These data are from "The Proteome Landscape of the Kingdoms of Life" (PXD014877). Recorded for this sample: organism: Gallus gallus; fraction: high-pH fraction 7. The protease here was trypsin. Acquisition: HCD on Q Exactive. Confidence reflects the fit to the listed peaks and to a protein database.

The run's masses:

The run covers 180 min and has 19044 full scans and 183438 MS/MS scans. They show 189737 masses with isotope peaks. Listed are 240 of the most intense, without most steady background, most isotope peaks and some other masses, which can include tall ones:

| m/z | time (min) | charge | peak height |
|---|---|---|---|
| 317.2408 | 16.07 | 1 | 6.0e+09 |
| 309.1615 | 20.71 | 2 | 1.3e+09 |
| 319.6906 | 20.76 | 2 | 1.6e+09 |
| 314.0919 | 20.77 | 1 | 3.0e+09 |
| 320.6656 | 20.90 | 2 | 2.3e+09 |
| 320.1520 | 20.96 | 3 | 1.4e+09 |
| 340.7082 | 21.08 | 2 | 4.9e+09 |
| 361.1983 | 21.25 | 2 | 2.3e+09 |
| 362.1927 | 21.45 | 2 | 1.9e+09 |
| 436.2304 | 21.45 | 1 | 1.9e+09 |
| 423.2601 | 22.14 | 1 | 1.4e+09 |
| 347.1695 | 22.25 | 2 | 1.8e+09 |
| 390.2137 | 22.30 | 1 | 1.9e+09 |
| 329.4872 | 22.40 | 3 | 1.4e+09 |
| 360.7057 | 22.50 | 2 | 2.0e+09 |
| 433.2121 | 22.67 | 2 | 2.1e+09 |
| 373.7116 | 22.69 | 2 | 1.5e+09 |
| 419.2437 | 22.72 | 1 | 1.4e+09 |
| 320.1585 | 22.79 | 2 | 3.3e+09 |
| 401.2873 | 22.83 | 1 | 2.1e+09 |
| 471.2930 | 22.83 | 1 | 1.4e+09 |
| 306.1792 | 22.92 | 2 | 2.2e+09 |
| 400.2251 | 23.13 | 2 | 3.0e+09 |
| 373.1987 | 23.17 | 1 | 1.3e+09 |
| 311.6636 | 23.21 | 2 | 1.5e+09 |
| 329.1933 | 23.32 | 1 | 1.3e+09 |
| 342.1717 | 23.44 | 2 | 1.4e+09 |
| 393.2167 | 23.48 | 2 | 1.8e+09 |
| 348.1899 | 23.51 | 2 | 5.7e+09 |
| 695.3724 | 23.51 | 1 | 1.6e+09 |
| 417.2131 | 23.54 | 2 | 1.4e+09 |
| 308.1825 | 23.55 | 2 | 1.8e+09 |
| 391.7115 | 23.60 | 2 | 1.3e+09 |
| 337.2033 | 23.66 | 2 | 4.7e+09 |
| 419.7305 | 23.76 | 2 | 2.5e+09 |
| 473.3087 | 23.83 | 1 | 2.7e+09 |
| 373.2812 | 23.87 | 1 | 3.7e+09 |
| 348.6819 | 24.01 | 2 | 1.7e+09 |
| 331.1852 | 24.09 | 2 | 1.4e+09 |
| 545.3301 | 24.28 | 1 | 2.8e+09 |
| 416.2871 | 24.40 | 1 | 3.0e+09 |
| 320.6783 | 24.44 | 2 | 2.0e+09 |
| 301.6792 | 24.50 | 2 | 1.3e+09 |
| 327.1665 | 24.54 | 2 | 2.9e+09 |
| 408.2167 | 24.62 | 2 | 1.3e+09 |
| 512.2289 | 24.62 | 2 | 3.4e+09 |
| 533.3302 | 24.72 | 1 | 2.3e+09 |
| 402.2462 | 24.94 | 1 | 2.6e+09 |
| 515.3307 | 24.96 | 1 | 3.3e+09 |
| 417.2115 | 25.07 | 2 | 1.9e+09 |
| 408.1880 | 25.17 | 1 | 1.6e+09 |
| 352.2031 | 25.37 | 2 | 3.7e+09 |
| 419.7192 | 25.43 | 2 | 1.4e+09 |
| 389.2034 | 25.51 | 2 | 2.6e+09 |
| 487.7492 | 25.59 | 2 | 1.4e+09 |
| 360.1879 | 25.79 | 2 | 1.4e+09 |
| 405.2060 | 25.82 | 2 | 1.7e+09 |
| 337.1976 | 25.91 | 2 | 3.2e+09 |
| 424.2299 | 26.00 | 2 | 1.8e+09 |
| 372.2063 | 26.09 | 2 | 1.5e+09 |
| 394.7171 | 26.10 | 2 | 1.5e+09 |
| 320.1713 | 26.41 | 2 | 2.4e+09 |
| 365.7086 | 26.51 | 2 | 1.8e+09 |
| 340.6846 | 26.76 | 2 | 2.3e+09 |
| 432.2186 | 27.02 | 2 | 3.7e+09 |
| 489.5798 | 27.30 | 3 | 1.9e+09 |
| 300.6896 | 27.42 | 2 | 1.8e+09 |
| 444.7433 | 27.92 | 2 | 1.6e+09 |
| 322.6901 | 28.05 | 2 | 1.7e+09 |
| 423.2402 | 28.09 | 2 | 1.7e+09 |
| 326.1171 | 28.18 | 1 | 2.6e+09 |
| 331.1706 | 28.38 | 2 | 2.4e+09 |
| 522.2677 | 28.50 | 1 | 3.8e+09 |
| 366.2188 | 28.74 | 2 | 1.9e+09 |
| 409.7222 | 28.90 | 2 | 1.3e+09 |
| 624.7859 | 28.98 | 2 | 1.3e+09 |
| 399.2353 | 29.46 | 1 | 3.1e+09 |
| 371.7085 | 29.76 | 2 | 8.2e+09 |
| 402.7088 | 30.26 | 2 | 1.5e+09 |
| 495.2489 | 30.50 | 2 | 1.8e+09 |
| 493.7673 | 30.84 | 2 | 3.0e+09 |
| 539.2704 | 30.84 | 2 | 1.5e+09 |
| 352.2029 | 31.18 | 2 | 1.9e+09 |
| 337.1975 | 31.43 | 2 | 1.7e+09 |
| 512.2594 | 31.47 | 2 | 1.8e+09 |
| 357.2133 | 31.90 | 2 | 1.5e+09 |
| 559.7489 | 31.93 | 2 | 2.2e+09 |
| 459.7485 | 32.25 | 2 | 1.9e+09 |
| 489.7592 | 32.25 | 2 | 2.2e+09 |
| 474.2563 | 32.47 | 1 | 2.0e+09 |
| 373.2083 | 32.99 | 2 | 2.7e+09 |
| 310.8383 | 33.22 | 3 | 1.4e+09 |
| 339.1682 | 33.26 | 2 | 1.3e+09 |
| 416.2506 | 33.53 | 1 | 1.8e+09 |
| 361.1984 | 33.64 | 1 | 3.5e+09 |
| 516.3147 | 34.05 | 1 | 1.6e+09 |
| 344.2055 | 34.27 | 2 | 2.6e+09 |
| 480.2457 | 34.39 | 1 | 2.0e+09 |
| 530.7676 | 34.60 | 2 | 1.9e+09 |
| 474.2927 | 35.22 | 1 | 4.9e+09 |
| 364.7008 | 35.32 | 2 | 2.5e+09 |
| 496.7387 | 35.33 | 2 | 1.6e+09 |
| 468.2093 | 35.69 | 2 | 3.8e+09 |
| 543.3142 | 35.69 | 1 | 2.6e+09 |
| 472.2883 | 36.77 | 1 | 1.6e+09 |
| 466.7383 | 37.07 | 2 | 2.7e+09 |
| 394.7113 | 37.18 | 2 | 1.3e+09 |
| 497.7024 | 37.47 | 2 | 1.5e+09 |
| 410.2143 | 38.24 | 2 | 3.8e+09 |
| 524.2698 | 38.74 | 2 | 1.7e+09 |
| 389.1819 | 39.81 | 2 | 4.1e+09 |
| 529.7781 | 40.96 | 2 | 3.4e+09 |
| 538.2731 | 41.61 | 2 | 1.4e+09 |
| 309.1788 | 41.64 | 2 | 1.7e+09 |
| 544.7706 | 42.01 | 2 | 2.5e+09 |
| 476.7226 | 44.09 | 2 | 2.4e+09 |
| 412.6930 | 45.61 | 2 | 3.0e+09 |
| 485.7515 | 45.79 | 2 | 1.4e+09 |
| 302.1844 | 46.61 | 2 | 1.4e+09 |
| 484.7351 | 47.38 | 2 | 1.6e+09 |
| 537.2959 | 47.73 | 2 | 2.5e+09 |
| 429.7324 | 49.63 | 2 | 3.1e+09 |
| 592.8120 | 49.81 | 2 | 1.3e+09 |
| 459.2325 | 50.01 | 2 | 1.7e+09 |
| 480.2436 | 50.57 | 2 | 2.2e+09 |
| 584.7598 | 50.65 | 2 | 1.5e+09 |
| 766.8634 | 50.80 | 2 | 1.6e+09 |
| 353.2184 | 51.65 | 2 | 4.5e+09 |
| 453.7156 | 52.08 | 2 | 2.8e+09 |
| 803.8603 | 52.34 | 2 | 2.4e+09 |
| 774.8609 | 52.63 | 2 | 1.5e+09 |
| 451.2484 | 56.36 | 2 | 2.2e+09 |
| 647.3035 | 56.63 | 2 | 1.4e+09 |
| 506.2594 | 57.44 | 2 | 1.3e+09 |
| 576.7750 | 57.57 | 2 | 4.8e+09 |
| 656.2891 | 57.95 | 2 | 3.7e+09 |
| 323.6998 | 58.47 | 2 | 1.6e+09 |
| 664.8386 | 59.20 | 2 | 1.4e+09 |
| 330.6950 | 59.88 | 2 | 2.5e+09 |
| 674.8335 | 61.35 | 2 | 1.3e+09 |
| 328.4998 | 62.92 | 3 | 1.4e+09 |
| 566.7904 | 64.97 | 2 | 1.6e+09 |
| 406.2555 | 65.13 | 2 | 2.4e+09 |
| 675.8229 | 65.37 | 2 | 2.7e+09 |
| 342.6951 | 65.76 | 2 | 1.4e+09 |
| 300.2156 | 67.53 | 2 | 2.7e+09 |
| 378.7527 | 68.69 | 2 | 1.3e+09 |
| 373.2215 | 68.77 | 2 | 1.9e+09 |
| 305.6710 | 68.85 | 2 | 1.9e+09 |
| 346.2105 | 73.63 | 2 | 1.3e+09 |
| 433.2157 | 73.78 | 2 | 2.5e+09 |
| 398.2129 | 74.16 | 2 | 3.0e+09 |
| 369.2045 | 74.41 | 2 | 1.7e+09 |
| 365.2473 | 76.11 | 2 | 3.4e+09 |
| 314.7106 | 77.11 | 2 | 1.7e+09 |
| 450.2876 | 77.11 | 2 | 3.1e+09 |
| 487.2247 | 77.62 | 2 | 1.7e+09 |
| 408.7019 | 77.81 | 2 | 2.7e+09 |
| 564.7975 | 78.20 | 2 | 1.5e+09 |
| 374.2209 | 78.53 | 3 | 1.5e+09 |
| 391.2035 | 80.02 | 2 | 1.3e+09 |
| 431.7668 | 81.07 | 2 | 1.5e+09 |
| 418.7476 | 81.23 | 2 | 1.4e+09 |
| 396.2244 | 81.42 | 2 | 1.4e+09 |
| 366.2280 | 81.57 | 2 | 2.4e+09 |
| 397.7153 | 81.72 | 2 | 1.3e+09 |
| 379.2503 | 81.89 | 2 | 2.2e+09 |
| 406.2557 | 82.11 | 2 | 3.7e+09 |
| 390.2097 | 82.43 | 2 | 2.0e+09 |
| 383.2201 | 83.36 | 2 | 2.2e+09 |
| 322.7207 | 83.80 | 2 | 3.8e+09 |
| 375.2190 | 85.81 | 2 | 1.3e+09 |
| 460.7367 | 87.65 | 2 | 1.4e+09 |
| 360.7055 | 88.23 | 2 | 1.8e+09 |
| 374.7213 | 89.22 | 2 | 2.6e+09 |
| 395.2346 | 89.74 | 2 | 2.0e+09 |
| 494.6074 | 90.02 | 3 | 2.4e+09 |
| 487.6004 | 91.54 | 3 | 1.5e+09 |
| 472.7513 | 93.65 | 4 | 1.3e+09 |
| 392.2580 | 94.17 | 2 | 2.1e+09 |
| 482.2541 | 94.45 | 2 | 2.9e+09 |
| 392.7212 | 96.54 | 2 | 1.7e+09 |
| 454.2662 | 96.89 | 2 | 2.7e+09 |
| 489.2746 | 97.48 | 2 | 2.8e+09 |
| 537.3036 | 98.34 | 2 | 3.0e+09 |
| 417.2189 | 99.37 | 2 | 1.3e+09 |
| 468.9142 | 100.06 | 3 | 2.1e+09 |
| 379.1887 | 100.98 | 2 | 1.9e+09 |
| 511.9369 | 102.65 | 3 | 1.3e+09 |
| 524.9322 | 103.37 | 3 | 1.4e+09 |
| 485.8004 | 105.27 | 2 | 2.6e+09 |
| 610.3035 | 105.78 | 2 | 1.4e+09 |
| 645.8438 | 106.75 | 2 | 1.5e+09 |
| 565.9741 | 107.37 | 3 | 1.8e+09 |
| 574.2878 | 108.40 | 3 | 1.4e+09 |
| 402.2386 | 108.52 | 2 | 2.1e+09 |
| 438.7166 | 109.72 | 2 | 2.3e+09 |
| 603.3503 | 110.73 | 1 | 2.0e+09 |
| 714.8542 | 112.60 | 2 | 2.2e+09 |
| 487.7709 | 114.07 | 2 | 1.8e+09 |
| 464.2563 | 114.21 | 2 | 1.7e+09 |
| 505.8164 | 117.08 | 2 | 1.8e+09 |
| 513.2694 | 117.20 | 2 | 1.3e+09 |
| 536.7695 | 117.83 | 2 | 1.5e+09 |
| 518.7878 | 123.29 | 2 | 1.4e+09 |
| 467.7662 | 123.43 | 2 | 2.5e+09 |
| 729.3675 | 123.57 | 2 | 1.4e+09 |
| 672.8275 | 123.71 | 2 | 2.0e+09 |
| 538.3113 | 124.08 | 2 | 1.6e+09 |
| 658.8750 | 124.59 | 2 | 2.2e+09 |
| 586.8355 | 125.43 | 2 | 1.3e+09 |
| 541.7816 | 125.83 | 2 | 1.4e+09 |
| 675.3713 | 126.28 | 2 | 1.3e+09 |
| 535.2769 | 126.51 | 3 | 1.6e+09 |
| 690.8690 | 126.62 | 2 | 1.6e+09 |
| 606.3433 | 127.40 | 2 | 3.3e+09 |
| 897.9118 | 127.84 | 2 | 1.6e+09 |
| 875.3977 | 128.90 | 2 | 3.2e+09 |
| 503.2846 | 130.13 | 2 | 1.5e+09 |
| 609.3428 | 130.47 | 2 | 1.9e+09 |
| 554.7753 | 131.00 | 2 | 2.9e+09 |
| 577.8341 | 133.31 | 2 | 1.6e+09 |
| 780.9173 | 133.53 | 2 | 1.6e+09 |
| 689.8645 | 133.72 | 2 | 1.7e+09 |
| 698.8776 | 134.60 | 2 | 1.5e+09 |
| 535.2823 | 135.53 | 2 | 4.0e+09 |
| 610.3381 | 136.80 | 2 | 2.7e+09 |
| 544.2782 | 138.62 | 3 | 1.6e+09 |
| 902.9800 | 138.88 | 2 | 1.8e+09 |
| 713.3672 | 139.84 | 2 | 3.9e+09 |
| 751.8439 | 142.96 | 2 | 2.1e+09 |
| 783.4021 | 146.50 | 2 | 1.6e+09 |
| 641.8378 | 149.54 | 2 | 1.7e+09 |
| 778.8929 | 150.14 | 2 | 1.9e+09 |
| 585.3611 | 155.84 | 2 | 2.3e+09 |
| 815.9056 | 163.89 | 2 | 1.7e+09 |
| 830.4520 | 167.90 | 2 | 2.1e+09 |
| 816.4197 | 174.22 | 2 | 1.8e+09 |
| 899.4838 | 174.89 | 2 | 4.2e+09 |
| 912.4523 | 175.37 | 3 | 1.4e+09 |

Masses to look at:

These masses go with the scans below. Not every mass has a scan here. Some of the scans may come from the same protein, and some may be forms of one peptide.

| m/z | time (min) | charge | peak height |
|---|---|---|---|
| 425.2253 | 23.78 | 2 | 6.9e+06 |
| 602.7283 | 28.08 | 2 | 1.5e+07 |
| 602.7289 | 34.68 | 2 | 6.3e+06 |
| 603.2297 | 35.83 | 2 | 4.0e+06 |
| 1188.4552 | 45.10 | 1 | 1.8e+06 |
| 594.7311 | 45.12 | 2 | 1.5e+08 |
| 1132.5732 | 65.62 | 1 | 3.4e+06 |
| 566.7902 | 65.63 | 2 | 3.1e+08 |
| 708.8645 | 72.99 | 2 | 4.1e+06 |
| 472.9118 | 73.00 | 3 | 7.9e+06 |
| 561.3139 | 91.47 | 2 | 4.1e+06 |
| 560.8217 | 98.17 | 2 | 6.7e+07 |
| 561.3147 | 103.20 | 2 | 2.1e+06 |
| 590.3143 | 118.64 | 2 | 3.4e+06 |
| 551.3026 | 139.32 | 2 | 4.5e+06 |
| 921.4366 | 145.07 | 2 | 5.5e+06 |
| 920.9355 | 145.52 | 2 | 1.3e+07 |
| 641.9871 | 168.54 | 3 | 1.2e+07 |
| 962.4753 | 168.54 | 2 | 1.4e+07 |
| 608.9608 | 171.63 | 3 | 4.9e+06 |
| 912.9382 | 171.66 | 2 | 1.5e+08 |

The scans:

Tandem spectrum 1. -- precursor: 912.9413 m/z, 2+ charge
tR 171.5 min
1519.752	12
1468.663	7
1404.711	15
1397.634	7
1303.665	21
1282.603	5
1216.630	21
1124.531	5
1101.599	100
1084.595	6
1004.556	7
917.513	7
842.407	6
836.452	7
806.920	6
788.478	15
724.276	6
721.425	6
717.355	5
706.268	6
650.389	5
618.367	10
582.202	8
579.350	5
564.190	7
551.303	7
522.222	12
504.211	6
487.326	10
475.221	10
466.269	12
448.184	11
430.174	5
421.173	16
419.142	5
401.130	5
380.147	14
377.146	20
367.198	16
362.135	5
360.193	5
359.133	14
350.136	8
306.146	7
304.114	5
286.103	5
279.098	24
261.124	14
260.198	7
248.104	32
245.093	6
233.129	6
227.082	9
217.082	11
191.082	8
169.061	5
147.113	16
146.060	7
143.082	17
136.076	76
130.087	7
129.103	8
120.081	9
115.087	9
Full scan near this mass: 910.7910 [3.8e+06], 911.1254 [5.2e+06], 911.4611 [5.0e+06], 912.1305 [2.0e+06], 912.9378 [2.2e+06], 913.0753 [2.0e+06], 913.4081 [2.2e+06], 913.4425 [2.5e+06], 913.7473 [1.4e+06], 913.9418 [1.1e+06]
Peptide call: AAYDTSDPSEGLMNLLK [0.99]
Peak annotations:
147.113  y1
260.198  y2
487.326  y4
618.367  y5
788.478  y7
917.513  y8
1004.556  y9
1101.599  y10
551.303  y10^2+
1216.630  y11
1303.665  y12
1404.711  y13
1519.752  y14
143.082  b2
306.146  b3
421.173  b4
522.222  b5
724.276  b7
129.103  y1-18
130.087  y1-17
504.211  b5-18
706.268  b7-18
115.087  a2
217.082  internal-DT
279.098  internal-YD
286.103  internal-DTS-18
304.114  internal-DTS
350.136  internal-AYD
362.135  internal-YDT-18
380.147  internal-YDT
419.142  internal-DTSD
136.076  imm(Y)

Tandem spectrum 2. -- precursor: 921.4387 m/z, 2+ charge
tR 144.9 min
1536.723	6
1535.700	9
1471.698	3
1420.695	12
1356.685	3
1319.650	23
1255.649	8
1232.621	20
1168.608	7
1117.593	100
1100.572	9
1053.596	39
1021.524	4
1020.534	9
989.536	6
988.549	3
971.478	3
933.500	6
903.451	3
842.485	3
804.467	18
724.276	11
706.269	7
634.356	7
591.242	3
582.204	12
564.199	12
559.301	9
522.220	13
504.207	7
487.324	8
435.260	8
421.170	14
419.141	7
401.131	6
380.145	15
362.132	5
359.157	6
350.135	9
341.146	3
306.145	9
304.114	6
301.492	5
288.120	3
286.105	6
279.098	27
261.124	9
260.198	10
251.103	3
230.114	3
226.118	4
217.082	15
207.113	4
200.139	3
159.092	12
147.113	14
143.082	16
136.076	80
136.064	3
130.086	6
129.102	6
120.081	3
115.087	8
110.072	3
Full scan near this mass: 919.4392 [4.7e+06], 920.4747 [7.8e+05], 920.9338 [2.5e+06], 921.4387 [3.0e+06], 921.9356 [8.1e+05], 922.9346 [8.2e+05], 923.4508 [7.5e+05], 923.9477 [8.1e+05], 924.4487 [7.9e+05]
Peptide call: AAYDTSDPSEGLM[Oxidation]NLLK selected as M+1 [0.99]
Peak annotations:
147.113  y1
260.198  y2
487.324  y4
634.356  y5
804.467  y7
933.500  y8
1020.534  y9
1117.593  y10
559.301  y10^2+
1232.621  y11
1319.650  y12
1420.695  y13
143.082  b2
306.145  b3
421.170  b4
522.220  b5
724.276  b7
129.102  y1-18
130.086  y1-17
1053.596  y10-64
1100.572  y10-17
1255.649  y12-64
504.207  b5-18
591.242  b6-18
706.269  b7-18
115.087  a2
217.082  internal-DT
251.103  internal-YD-28
279.098  internal-YD
286.105  internal-DTS-18
304.114  internal-DTS
350.135  internal-AYD
362.132  internal-YDT-18
380.145  internal-YDT
419.141  internal-DTSD
136.076  imm(Y)

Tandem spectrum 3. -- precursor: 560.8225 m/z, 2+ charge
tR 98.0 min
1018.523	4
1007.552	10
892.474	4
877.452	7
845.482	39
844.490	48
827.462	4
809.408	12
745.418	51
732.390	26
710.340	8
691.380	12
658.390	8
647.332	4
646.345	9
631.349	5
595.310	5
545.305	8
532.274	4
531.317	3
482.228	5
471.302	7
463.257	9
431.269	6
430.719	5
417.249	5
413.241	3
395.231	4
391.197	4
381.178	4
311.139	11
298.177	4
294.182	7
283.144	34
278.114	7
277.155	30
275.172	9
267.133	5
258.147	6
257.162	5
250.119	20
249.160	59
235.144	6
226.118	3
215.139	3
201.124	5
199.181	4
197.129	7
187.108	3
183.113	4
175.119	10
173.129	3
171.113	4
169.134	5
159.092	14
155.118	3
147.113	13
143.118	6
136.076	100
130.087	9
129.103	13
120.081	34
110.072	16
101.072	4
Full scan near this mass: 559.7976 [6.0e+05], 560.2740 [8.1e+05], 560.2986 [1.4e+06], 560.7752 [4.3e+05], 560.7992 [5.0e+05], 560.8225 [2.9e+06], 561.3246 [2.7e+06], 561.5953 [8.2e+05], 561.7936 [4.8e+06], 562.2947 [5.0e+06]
Peptide call: IYVSLNGVQK [0.99]
Peak annotations:
147.113  y1
275.172  y2
545.305  y5
658.390  y6
745.418  y7
844.490  y8
1007.552  y9
277.155  b2
463.257  b4
129.103  y1-18
130.087  y1-17
257.162  y2-18
258.147  y2-17
827.462  y8-17
249.160  a2
173.129  internal-SL-28
183.113  internal-SL-18
187.108  internal-VS
201.124  internal-SL
101.072  imm(Q)
136.076  imm(Y)
Further peaks fit a co-eluting peptide: YFVDLTSM[Oxidation]K/2 at m/z 560.27, with b2 311.139, y3 381.178, y4 482.228, y5 595.310, y6 710.340, y7 809.408

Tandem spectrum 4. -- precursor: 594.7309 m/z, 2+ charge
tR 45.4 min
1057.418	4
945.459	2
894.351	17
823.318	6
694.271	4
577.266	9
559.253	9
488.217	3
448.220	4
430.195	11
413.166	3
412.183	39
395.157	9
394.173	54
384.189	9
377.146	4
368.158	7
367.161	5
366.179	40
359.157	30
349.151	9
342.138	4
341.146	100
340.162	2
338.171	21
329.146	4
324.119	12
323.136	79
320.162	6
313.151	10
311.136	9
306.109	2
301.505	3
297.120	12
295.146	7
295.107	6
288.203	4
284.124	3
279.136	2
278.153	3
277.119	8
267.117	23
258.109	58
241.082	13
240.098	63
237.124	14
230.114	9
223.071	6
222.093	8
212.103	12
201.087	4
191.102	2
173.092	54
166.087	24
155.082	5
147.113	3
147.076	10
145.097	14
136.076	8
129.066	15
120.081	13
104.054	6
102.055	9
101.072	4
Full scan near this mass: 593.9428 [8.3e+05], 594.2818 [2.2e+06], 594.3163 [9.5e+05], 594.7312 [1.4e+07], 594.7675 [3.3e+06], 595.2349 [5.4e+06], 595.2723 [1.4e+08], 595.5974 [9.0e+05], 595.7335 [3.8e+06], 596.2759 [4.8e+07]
Peptide call: MYAEGDDEMK [0.90]
Peak annotations:
147.113  y1
278.153  y2
694.271  y6
823.318  y7
894.351  y8
1057.418  y9
295.107  b2
267.117  a2
102.055  imm(E)
104.054  imm(M)
136.076  imm(Y)

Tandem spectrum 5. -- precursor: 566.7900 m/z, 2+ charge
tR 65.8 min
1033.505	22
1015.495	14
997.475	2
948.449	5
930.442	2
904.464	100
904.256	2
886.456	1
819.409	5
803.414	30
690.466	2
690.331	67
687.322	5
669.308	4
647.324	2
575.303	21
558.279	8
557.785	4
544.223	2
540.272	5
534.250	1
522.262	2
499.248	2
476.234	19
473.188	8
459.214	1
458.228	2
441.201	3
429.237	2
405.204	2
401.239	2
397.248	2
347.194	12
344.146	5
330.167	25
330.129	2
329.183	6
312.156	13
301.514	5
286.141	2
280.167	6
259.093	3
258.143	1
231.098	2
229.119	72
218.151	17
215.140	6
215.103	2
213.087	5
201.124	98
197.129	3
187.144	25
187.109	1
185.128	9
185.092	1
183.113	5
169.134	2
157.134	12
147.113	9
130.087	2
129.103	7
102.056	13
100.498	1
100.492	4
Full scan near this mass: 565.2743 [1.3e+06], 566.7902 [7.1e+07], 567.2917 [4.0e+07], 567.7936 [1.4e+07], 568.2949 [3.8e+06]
Peptide call: VETIDVEEAK [0.99]
Peak annotations:
147.113  y1
218.151  y2
347.194  y3
476.234  y4
575.303  y5
690.331  y6
803.414  y7
904.464  y8
1033.505  y9
229.119  b2
330.167  b3
558.279  b5
129.103  y1-18
130.087  y1-17
329.183  y3-18
458.228  y4-18
459.214  y4-17
886.456  y8-18
1015.495  y9-18
312.156  b3-18
540.272  b5-18
201.124  a2
557.785  prec-18^2+
187.109  internal-DV-28
187.144  internal-TI-28
197.129  internal-TI-18
213.087  internal-ET-18
215.103  internal-DV
215.140  internal-TI
231.098  internal-ET
259.093  internal-EE
330.129  internal-EEA
344.146  internal-DVE
429.237  internal-TIDV
473.188  internal-DVEE
102.056  imm(E)

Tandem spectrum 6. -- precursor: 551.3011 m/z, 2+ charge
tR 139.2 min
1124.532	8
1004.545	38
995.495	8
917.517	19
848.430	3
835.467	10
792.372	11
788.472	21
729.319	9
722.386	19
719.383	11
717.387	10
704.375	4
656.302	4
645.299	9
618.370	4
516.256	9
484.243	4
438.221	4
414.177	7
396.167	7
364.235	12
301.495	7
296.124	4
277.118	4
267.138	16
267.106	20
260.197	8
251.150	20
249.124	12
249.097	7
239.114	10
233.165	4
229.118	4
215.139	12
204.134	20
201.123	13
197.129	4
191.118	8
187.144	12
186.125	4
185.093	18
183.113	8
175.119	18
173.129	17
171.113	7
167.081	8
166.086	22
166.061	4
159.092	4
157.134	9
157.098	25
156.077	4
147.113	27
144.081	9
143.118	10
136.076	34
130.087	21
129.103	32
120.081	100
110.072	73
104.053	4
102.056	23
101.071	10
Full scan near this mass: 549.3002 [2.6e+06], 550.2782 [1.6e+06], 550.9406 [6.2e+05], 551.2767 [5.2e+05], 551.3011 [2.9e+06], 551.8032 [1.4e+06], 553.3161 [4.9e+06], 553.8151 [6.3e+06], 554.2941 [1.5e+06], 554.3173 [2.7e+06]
Compared with scan 1, the neutral mass is about 723.28 Da lighter. The peaks in common include scan 1's y1, y2, y5, y7, y8 and y9.
Peptide call: PSEGLMNLLK [0.99]
Peak annotations:
147.113  y1
260.197  y2
618.370  y5
788.472  y7
917.517  y8
1004.545  y9
185.093  b2
484.243  b5
729.319  b7
129.103  y1-18
130.087  y1-17
167.081  b2-18
296.124  b3-18
157.098  a2
102.056  imm(E)
104.053  imm(M)

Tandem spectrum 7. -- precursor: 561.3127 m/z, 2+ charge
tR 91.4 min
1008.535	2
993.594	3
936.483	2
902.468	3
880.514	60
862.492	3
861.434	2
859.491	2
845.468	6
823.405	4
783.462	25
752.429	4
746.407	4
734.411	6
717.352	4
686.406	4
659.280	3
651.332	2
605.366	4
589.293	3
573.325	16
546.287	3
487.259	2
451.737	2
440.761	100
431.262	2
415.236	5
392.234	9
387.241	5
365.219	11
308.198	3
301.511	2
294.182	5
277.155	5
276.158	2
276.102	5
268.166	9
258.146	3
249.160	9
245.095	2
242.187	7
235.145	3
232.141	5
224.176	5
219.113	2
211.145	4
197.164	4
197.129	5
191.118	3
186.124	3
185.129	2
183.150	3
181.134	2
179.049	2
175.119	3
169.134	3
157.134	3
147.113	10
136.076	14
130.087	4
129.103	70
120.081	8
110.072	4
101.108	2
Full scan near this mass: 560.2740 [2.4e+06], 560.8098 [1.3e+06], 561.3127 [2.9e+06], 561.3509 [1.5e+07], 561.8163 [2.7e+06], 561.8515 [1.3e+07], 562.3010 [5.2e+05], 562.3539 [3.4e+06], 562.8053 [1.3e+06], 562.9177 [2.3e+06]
Against scan 3, the neutral mass is about 0.98 Da heavier. Shared peaks include that scan's b2 and y1. Moved by the same mass: scan 3's y5 to 546.287, y7 to 746.407, y8 to 845.468, y9 to 1008.535.
Peptide call: IYVSLN[Deamidated]GVQK [0.85]
Peak annotations:
147.113  y1
431.262  y4
546.287  y5
746.407  y7
845.468  y8
1008.535  y9
277.155  b2
129.103  y1-18
130.087  y1-17
258.146  y2-17
249.160  a2
101.108  imm(K)
136.076  imm(Y)

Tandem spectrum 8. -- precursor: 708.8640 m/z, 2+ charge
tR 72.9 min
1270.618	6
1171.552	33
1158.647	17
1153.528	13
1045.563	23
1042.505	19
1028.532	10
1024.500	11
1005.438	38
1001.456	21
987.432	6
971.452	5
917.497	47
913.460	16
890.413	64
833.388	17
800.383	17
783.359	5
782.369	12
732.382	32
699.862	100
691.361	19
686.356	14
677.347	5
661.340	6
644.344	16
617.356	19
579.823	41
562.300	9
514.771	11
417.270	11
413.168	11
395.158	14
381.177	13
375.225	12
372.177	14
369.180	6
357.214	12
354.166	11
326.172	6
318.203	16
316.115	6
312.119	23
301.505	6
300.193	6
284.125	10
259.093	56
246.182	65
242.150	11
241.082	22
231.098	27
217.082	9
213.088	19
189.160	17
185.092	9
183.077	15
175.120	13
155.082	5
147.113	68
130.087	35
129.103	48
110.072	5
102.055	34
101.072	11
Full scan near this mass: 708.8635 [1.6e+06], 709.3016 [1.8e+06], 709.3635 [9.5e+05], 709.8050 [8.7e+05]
Peptide call: EELQK[Carbamidomethyl]DLEEVK [0.90]
Peak annotations:
147.113  y1
246.182  y2
375.225  y3
617.356  y5
732.382  y6
917.497  y7
1045.563  y8
1158.647  y9
579.823  y9^2+
644.344  y10^2+
259.093  b2
372.177  b3
800.383  b6
913.460  b7
1042.505  b8
1171.552  b9
1270.618  b10
129.103  y1-18
130.087  y1-17
357.214  y3-18
1028.532  y8-17
514.771  y8-17^2+
241.082  b2-18
354.166  b3-18
782.369  b6-18
783.359  b6-17
1024.500  b8-18
1153.528  b9-18
102.055  a1
231.098  a2
699.862  prec-18^2+
242.150  internal-LQ
101.072  imm(Q)

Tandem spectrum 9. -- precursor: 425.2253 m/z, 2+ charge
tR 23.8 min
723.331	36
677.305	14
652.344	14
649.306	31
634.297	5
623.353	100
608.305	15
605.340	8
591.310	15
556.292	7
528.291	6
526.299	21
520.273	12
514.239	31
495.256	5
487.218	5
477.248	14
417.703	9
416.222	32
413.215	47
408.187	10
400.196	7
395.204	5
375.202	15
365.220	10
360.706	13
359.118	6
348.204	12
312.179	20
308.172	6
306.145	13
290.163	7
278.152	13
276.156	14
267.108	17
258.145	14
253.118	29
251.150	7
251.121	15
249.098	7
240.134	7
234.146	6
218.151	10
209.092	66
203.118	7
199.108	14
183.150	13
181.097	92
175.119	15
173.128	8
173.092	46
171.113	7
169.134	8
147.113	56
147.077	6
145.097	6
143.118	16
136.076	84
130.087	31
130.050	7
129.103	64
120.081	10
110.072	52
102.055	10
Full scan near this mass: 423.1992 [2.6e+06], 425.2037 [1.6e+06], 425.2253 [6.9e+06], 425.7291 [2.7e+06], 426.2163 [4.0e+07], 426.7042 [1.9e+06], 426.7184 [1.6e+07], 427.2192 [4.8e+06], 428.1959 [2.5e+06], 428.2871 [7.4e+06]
Peptide call: no peptide assigned

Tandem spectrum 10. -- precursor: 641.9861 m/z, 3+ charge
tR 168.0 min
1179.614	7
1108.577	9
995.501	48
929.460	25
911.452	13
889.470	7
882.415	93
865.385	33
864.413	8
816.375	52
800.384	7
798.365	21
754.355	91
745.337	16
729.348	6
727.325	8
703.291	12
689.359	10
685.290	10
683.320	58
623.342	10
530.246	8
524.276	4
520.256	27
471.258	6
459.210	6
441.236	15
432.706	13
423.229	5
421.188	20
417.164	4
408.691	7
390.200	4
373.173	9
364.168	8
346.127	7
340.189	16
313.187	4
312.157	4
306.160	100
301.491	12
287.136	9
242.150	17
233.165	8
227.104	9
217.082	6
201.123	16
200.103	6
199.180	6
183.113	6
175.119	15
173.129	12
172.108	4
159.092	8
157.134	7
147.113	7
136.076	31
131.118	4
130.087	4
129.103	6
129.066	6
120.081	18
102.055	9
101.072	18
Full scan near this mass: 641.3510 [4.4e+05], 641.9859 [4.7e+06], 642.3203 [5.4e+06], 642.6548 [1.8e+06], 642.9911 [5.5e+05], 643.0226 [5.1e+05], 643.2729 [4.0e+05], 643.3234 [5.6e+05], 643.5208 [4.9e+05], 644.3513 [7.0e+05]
Peptide call: LSEEASQALIQAYVDMR [0.99]
Peak annotations:
175.119  y1
306.160  y2
421.188  y3
520.256  y4
683.320  y5
754.355  y6
882.415  y7
995.501  y8
1108.577  y9
1179.614  y10
201.123  b2
459.210  b4
530.246  b5
745.337  b7
816.375  b8
929.460  b9
864.413  y7-18
865.385  y7-17
432.706  y7-18^2+
183.113  b2-18
312.157  b3-18
727.325  b7-18
798.365  b8-18
911.452  b9-18
173.129  a2
172.108  internal-QA-28
200.103  internal-QA
217.082  internal-SE
242.150  internal-IQ
287.136  internal-ASQ
313.187  internal-QAL
346.127  internal-SEE
417.164  internal-SEEA
101.072  imm(Q)
102.055  imm(E)
136.076  imm(Y)

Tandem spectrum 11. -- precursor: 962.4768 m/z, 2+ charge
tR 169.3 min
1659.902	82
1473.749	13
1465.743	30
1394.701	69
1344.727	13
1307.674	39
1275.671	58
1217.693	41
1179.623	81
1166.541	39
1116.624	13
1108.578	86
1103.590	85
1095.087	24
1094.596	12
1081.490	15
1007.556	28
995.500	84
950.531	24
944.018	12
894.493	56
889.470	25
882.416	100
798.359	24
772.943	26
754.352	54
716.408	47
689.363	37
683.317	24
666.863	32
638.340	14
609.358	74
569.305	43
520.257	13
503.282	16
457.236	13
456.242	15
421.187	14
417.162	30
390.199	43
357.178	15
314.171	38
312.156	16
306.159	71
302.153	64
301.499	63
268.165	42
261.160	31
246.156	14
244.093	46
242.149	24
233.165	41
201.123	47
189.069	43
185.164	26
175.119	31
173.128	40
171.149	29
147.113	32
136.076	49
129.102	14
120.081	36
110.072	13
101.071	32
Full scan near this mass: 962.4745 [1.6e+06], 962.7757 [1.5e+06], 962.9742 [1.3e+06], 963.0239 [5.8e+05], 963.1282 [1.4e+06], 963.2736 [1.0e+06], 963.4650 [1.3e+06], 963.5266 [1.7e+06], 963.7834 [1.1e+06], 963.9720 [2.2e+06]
Same neutral mass as scan 10, in a different charge state. Recurring here: that scan's y3, y4, y5, y6, y7, y8, y9 and y10.
Peptide call: LSEEASQALIQAYVDMR [0.99]
Peak annotations:
175.119  y1
306.159  y2
421.187  y3
520.257  y4
683.317  y5
754.352  y6
882.416  y7
995.500  y8
1108.578  y9
1179.623  y10
1307.674  y11
1394.701  y12
1465.743  y13
201.123  b2
312.156  b3-18
798.359  b8-18
173.128  a2
417.162  internal-SEEA
101.071  imm(Q)
136.076  imm(Y)

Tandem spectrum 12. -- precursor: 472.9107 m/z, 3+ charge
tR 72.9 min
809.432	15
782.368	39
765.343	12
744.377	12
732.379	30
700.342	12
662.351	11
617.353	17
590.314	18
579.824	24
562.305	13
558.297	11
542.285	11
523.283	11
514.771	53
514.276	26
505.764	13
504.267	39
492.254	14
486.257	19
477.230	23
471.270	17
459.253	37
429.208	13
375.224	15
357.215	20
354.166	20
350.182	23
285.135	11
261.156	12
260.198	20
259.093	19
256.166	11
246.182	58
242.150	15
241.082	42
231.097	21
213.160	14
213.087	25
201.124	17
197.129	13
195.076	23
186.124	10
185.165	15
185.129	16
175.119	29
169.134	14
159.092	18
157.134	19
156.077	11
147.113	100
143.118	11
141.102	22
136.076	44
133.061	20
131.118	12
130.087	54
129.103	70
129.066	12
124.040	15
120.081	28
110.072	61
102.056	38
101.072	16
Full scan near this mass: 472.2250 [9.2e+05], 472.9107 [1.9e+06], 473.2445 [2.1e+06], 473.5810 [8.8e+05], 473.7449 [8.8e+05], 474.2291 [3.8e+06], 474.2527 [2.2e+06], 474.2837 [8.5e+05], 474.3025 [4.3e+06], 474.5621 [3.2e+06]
Same neutral mass as scan 8, in a different charge state and at about the same time. Shared peaks include scan 8's b2, y1, y2, y3, y5, y6 and y9^2+.
Peptide call: EELQK[Carbamidomethyl]DLEEVK [0.75]
Peak annotations:
147.113  y1
246.182  y2
375.224  y3
504.267  y4
617.353  y5
732.379  y6
459.253  y7^2+
523.283  y8^2+
579.824  y9^2+
259.093  b2
129.103  y1-18
130.087  y1-17
357.215  y3-18
486.257  y4-18
514.276  y8-18^2+
514.771  y8-17^2+
241.082  b2-18
354.166  b3-18
782.368  b6-18
102.056  a1
231.097  a2
242.150  internal-LQ
429.208  internal-QK[Carbamidomethyl]D
101.072  imm(Q)

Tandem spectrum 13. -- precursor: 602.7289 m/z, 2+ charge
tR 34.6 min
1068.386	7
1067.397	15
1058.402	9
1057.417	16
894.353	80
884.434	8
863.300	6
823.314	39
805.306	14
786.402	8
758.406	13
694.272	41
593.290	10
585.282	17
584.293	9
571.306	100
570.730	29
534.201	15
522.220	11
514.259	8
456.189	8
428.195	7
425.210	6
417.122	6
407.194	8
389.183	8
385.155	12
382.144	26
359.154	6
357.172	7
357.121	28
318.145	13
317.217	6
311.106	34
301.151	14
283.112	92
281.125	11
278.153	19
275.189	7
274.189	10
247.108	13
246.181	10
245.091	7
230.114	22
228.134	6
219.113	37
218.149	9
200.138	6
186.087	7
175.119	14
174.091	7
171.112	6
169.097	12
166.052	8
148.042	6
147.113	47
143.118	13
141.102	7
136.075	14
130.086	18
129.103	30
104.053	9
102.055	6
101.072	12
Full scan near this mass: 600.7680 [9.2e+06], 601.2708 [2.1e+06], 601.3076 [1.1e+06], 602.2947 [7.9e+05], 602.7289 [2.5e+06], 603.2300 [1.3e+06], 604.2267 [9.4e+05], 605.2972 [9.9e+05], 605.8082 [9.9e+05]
Relative to scan 4, the neutral mass is about 16.00 Da heavier. Shared peaks include scan 4's y1, y2, y6, y7, y8 and y9. Moved by the same mass: scan 4's b2 to 311.106.
Peptide call: M[Oxidation]YAEGDDEMK [0.99]
Peak annotations:
147.113  y1
278.153  y2
407.194  y3
522.220  y4
694.272  y6
823.314  y7
894.353  y8
1057.417  y9
311.106  b2
382.144  b3
129.103  y1-18
130.086  y1-17
389.183  y3-18
805.306  y7-18
247.108  b2-64
318.145  b3-64
863.300  b8-64
283.112  a2
570.730  prec-64^2+
417.122  internal-EGDD
102.055  imm(E)
104.053  imm(M)
136.075  imm(Y)

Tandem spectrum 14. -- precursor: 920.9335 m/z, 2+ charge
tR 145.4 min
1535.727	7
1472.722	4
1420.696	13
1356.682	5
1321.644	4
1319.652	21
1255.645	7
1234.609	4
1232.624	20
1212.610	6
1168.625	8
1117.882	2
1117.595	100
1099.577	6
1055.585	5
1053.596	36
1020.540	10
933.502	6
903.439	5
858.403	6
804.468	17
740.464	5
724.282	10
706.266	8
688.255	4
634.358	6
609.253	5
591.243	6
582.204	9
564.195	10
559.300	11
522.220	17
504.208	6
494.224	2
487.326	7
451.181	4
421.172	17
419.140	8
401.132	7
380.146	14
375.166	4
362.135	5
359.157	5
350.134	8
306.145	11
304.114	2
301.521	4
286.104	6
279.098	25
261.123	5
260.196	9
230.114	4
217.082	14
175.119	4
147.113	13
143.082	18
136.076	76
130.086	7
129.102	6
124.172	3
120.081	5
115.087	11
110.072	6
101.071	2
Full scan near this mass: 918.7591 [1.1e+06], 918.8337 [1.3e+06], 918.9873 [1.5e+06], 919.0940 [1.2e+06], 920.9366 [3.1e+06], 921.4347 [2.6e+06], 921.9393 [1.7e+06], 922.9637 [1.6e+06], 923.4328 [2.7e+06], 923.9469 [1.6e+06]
Compared with scan 1, the neutral mass is about 15.98 Da heavier. The peaks in common include that scan's b2, b3, b4, b5, b7, y1, y2 and y4. Moved by the same mass: that scan's y5 to 634.358, y7 to 804.468, y8 to 933.502, y9 to 1020.540, y10 to 1117.595.
Peptide call: AAYDTSDPSEGLM[Oxidation]NLLK [0.99]
Peak annotations:
147.113  y1
260.196  y2
487.326  y4
634.358  y5
804.468  y7
933.502  y8
1020.540  y9
1117.595  y10
559.300  y10^2+
1232.624  y11
1319.652  y12
1420.696  y13
1535.727  y14
143.082  b2
306.145  b3
421.172  b4
522.220  b5
609.253  b6
724.282  b7
129.102  y1-18
130.086  y1-17
740.464  y7-64
1053.596  y10-64
1099.577  y10-18
1168.625  y11-64
504.208  b5-18
591.243  b6-18
706.266  b7-18
115.087  a2
494.224  a5
217.082  internal-DT
279.098  internal-YD
286.104  internal-DTS-18
304.114  internal-DTS
350.134  internal-AYD
362.135  internal-YDT-18
380.146  internal-YDT
419.140  internal-DTSD
451.181  internal-AYDT
136.076  imm(Y)

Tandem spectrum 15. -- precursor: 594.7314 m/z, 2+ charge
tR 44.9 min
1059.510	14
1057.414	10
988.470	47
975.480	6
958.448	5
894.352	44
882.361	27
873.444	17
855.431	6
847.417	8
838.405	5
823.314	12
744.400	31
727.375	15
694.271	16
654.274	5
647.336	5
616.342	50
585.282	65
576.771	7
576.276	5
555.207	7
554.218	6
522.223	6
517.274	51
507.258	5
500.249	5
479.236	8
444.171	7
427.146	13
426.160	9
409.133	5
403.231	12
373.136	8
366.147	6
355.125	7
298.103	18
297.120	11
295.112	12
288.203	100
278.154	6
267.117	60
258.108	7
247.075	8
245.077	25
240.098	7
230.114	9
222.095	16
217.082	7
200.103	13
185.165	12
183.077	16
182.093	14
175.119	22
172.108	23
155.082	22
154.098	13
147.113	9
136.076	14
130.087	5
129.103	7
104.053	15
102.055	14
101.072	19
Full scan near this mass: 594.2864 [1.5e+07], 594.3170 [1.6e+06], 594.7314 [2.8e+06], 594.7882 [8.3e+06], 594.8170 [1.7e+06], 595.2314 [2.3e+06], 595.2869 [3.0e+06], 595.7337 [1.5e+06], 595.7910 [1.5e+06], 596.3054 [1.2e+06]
Same precursor as scan 4. The peaks in common include that scan's b2, y1, y2, y6, y7, y8 and y9.
Peptide call: MYAEGDDEMK [0.99]
Peak annotations:
147.113  y1
278.154  y2
522.223  y4
694.271  y6
823.314  y7
894.352  y8
1057.414  y9
295.112  b2
366.147  b3
129.103  y1-18
130.087  y1-17
267.117  a2
240.098  internal-AEG-18
258.108  internal-AEG
373.136  internal-AEGD
102.055  imm(E)
104.053  imm(M)
136.076  imm(Y)

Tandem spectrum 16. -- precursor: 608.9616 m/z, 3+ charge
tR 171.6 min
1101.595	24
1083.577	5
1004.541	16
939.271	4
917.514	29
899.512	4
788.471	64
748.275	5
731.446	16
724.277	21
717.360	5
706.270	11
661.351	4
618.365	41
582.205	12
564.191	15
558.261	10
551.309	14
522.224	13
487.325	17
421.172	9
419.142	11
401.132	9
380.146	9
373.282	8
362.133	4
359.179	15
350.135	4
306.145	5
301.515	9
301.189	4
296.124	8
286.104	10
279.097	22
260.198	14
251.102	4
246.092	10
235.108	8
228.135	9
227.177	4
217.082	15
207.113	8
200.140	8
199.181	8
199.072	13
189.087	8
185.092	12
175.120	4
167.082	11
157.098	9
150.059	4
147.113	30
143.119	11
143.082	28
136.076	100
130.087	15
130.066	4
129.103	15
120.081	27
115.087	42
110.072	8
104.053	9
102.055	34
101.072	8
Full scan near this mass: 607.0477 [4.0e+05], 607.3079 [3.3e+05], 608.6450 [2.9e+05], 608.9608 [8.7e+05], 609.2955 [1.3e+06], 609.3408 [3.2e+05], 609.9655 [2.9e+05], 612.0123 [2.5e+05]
The same neutral mass as scan 1, in a different charge state and at about the same time. The peaks in common include scan 1's y2, y4, y5, y7, y8, y9, y10 and y10^2+.
Peptide call: AAYDTSDPSEGLMNLLK [0.99]
Peak annotations:
147.113  y1
260.198  y2
373.282  y3
487.325  y4
618.365  y5
731.446  y6
788.471  y7
917.514  y8
1004.541  y9
1101.595  y10
551.309  y10^2+
143.082  b2
306.145  b3
421.172  b4
522.224  b5
724.277  b7
129.103  y1-18
130.087  y1-17
706.270  b7-18
115.087  a2
157.098  internal-PS-28
167.082  internal-PS-18
185.092  internal-PS
189.087  internal-TS
199.072  internal-DT-18
199.181  internal-LL-28
200.140  internal-NL-28
207.113  internal-AY-28
217.082  internal-DT
227.177  internal-LL
228.135  internal-NL
235.108  internal-AY
246.092  internal-MN
251.102  internal-YD-28
279.097  internal-YD
350.135  internal-AYD
362.133  internal-YDT-18
380.146  internal-YDT
419.142  internal-DTSD
102.055  imm(E)
104.053  imm(M)
136.076  imm(Y)

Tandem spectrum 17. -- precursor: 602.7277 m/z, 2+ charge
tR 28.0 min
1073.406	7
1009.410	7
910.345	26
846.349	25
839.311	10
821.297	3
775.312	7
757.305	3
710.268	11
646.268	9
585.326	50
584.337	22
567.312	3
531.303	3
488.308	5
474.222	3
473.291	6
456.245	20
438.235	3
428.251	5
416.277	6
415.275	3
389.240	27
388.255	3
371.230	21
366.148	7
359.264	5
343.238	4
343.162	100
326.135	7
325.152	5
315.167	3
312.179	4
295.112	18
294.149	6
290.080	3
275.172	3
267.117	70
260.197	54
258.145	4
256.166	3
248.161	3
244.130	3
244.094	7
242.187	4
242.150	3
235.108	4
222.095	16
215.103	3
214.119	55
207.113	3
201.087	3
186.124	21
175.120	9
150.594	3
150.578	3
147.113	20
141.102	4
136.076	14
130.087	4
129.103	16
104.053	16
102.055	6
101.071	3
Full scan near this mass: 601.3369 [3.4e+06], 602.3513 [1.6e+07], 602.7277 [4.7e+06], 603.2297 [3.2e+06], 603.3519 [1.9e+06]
Compared with scan 15, the neutral mass is about 15.99 Da heavier. Recurring here: that scan's b2, b3 and y1. Moved by the same mass: that scan's y2 to 294.149, y6 to 710.268, y7 to 839.311, y8 to 910.345, y9 to 1073.406.
Peptide call: MYAEGDDEM[Oxidation]K [0.99]
Peak annotations:
147.113  y1
294.149  y2
710.268  y6
839.311  y7
910.345  y8
1073.406  y9
295.112  b2
366.148  b3
129.103  y1-18
130.087  y1-17
474.222  y4-64
646.268  y6-64
775.312  y7-64
821.297  y7-18
846.349  y8-64
1009.410  y9-64
267.117  a2
102.055  imm(E)
104.053  imm(M)
136.076  imm(Y)

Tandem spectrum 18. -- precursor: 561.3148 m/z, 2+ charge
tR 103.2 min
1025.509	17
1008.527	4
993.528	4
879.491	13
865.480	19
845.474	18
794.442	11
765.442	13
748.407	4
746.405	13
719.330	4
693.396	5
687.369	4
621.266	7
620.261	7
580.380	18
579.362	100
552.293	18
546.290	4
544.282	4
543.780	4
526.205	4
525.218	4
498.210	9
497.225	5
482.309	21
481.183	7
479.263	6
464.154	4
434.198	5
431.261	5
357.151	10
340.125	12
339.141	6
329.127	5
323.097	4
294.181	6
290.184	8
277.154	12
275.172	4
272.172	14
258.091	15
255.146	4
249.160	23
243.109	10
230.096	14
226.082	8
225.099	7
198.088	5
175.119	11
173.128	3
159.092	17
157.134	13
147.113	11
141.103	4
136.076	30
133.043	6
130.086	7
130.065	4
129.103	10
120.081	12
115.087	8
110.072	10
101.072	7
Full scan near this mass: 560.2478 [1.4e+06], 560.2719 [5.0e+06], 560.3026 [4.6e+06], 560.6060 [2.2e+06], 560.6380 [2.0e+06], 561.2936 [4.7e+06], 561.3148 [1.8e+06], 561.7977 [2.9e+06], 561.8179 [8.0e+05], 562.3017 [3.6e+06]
Same precursor as scan 7, but 12 min later. Recurring here: that scan's b2, y1, y4, y5, y7 and y8.
Peptide call: IYVSLN[Deamidated]GVQK [0.95]
Peak annotations:
147.113  y1
275.172  y2
431.261  y4
546.290  y5
746.405  y7
845.474  y8
277.154  b2
129.103  y1-18
130.086  y1-17
249.160  a2
101.072  imm(Q)
136.076  imm(Y)

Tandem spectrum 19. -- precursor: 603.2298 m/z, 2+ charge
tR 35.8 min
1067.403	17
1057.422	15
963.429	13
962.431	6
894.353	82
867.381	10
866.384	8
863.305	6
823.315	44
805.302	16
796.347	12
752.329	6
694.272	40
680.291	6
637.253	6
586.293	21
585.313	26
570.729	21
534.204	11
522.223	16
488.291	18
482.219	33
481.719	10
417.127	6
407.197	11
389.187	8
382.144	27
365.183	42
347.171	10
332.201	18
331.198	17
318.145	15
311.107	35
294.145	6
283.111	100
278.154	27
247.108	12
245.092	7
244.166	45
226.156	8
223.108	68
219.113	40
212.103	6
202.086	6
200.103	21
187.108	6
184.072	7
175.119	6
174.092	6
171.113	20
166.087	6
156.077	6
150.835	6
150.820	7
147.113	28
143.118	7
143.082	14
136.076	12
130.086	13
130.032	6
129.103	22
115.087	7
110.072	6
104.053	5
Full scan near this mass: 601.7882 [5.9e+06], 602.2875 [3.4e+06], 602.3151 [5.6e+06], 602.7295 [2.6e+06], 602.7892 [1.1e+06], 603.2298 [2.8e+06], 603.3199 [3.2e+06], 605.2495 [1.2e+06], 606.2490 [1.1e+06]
Peptide call: M[Oxidation]YAEGDDEMK selected as M+1 [0.99]
Peak annotations:
147.113  y1
278.154  y2
407.197  y3
522.223  y4
637.253  y5
694.272  y6
823.315  y7
894.353  y8
1057.422  y9
311.107  b2
382.144  b3
129.103  y1-18
130.086  y1-17
389.187  y3-18
805.302  y7-18
247.108  b2-64
318.145  b3-64
863.305  b8-64
283.111  a2
570.729  prec-64^2+
417.127  internal-EGDD
104.053  imm(M)
136.076  imm(Y)

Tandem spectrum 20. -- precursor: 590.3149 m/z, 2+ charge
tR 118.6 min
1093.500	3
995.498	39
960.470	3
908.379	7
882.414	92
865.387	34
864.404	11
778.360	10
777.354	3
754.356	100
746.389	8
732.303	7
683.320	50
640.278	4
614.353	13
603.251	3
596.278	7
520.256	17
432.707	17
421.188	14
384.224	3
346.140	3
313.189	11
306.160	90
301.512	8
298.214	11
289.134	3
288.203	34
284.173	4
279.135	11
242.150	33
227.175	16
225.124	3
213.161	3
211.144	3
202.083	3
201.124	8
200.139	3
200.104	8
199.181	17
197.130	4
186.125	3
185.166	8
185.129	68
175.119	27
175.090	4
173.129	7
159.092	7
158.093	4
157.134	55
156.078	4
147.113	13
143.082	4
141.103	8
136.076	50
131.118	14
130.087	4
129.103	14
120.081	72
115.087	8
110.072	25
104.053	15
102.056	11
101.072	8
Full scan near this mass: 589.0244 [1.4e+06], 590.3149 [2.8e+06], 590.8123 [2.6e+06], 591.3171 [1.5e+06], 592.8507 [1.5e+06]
Against scan 10, the neutral mass is about 744.32 Da lighter. Recurring here: that scan's y1, y2, y3, y4, y5, y6, y7 and y8.
Peptide call: ALIQAYVDMR [0.99]
Peak annotations:
175.119  y1
306.160  y2
421.188  y3
520.256  y4
683.320  y5
754.356  y6
882.414  y7
995.498  y8
185.129  b2
298.214  b3
158.093  y1-17
289.134  y2-17
864.404  y7-18
865.387  y7-17
432.707  y7-18^2+
157.134  a2
199.181  internal-LI-28
200.104  internal-QA
227.175  internal-LI
242.150  internal-IQ
313.189  internal-IQA
101.072  imm(Q)
104.053  imm(M)
136.076  imm(Y)

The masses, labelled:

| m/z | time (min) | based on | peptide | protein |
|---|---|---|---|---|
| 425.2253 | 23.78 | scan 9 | unknown | - |
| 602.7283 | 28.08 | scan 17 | MYAEGDDEM[Oxidation]K | CACYBP |
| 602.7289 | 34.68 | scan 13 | M[Oxidation]YAEGDDEMK | CACYBP |
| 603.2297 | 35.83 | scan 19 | M[Oxidation]YAEGDDEMK selected as M+1 | CACYBP |
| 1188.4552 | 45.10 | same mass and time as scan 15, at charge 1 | MYAEGDDEMK | CACYBP |
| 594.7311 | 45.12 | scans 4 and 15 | MYAEGDDEMK | CACYBP |
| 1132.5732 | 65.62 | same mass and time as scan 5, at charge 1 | VETIDVEEAK | MCM4 |
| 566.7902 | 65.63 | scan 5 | VETIDVEEAK | MCM4 |
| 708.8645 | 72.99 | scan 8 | EELQK[Carbamidomethyl]DLEEVK | CACYBP |
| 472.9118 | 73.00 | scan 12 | EELQK[Carbamidomethyl]DLEEVK (uncertain) | CACYBP, if the peptide is right |
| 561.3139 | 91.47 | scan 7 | IYVSLN[Deamidated]GVQK | CACYBP |
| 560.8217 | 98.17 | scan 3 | IYVSLNGVQK | CACYBP |
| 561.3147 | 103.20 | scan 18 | IYVSLN[Deamidated]GVQK | CACYBP |
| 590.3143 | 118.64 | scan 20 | ALIQAYVDMR | MCM4 |
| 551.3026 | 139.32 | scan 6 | PSEGLMNLLK | CACYBP |
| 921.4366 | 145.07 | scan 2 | AAYDTSDPSEGLM[Oxidation]NLLK selected as M+1 | CACYBP |
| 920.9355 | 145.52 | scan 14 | AAYDTSDPSEGLM[Oxidation]NLLK | CACYBP |
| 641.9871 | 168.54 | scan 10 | LSEEASQALIQAYVDMR | MCM4 |
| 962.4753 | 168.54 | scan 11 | LSEEASQALIQAYVDMR | MCM4 |
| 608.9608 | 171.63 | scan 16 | AAYDTSDPSEGLMNLLK | CACYBP |
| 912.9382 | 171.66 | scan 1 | AAYDTSDPSEGLMNLLK | CACYBP |

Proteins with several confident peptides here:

- Scans 1, 2, 3, 4, 6, 7, 8, 13, 14, 15, 16, 17, 18 and 19: 5 peptides of Calcyclin-binding protein (CACYBP, A0A8V0YGN9). These scans cover residues 52-62, 128-137, 217-233 and 235-244 of its 267 residues. Scan 12 may belong here too.
- Scans 5, 10, 11 and 20: 3 peptides of DNA replication licensing factor MCM4 (MCM4, E1C2U4). These scans cover residues 698-714 and 749-758 of its 859 residues.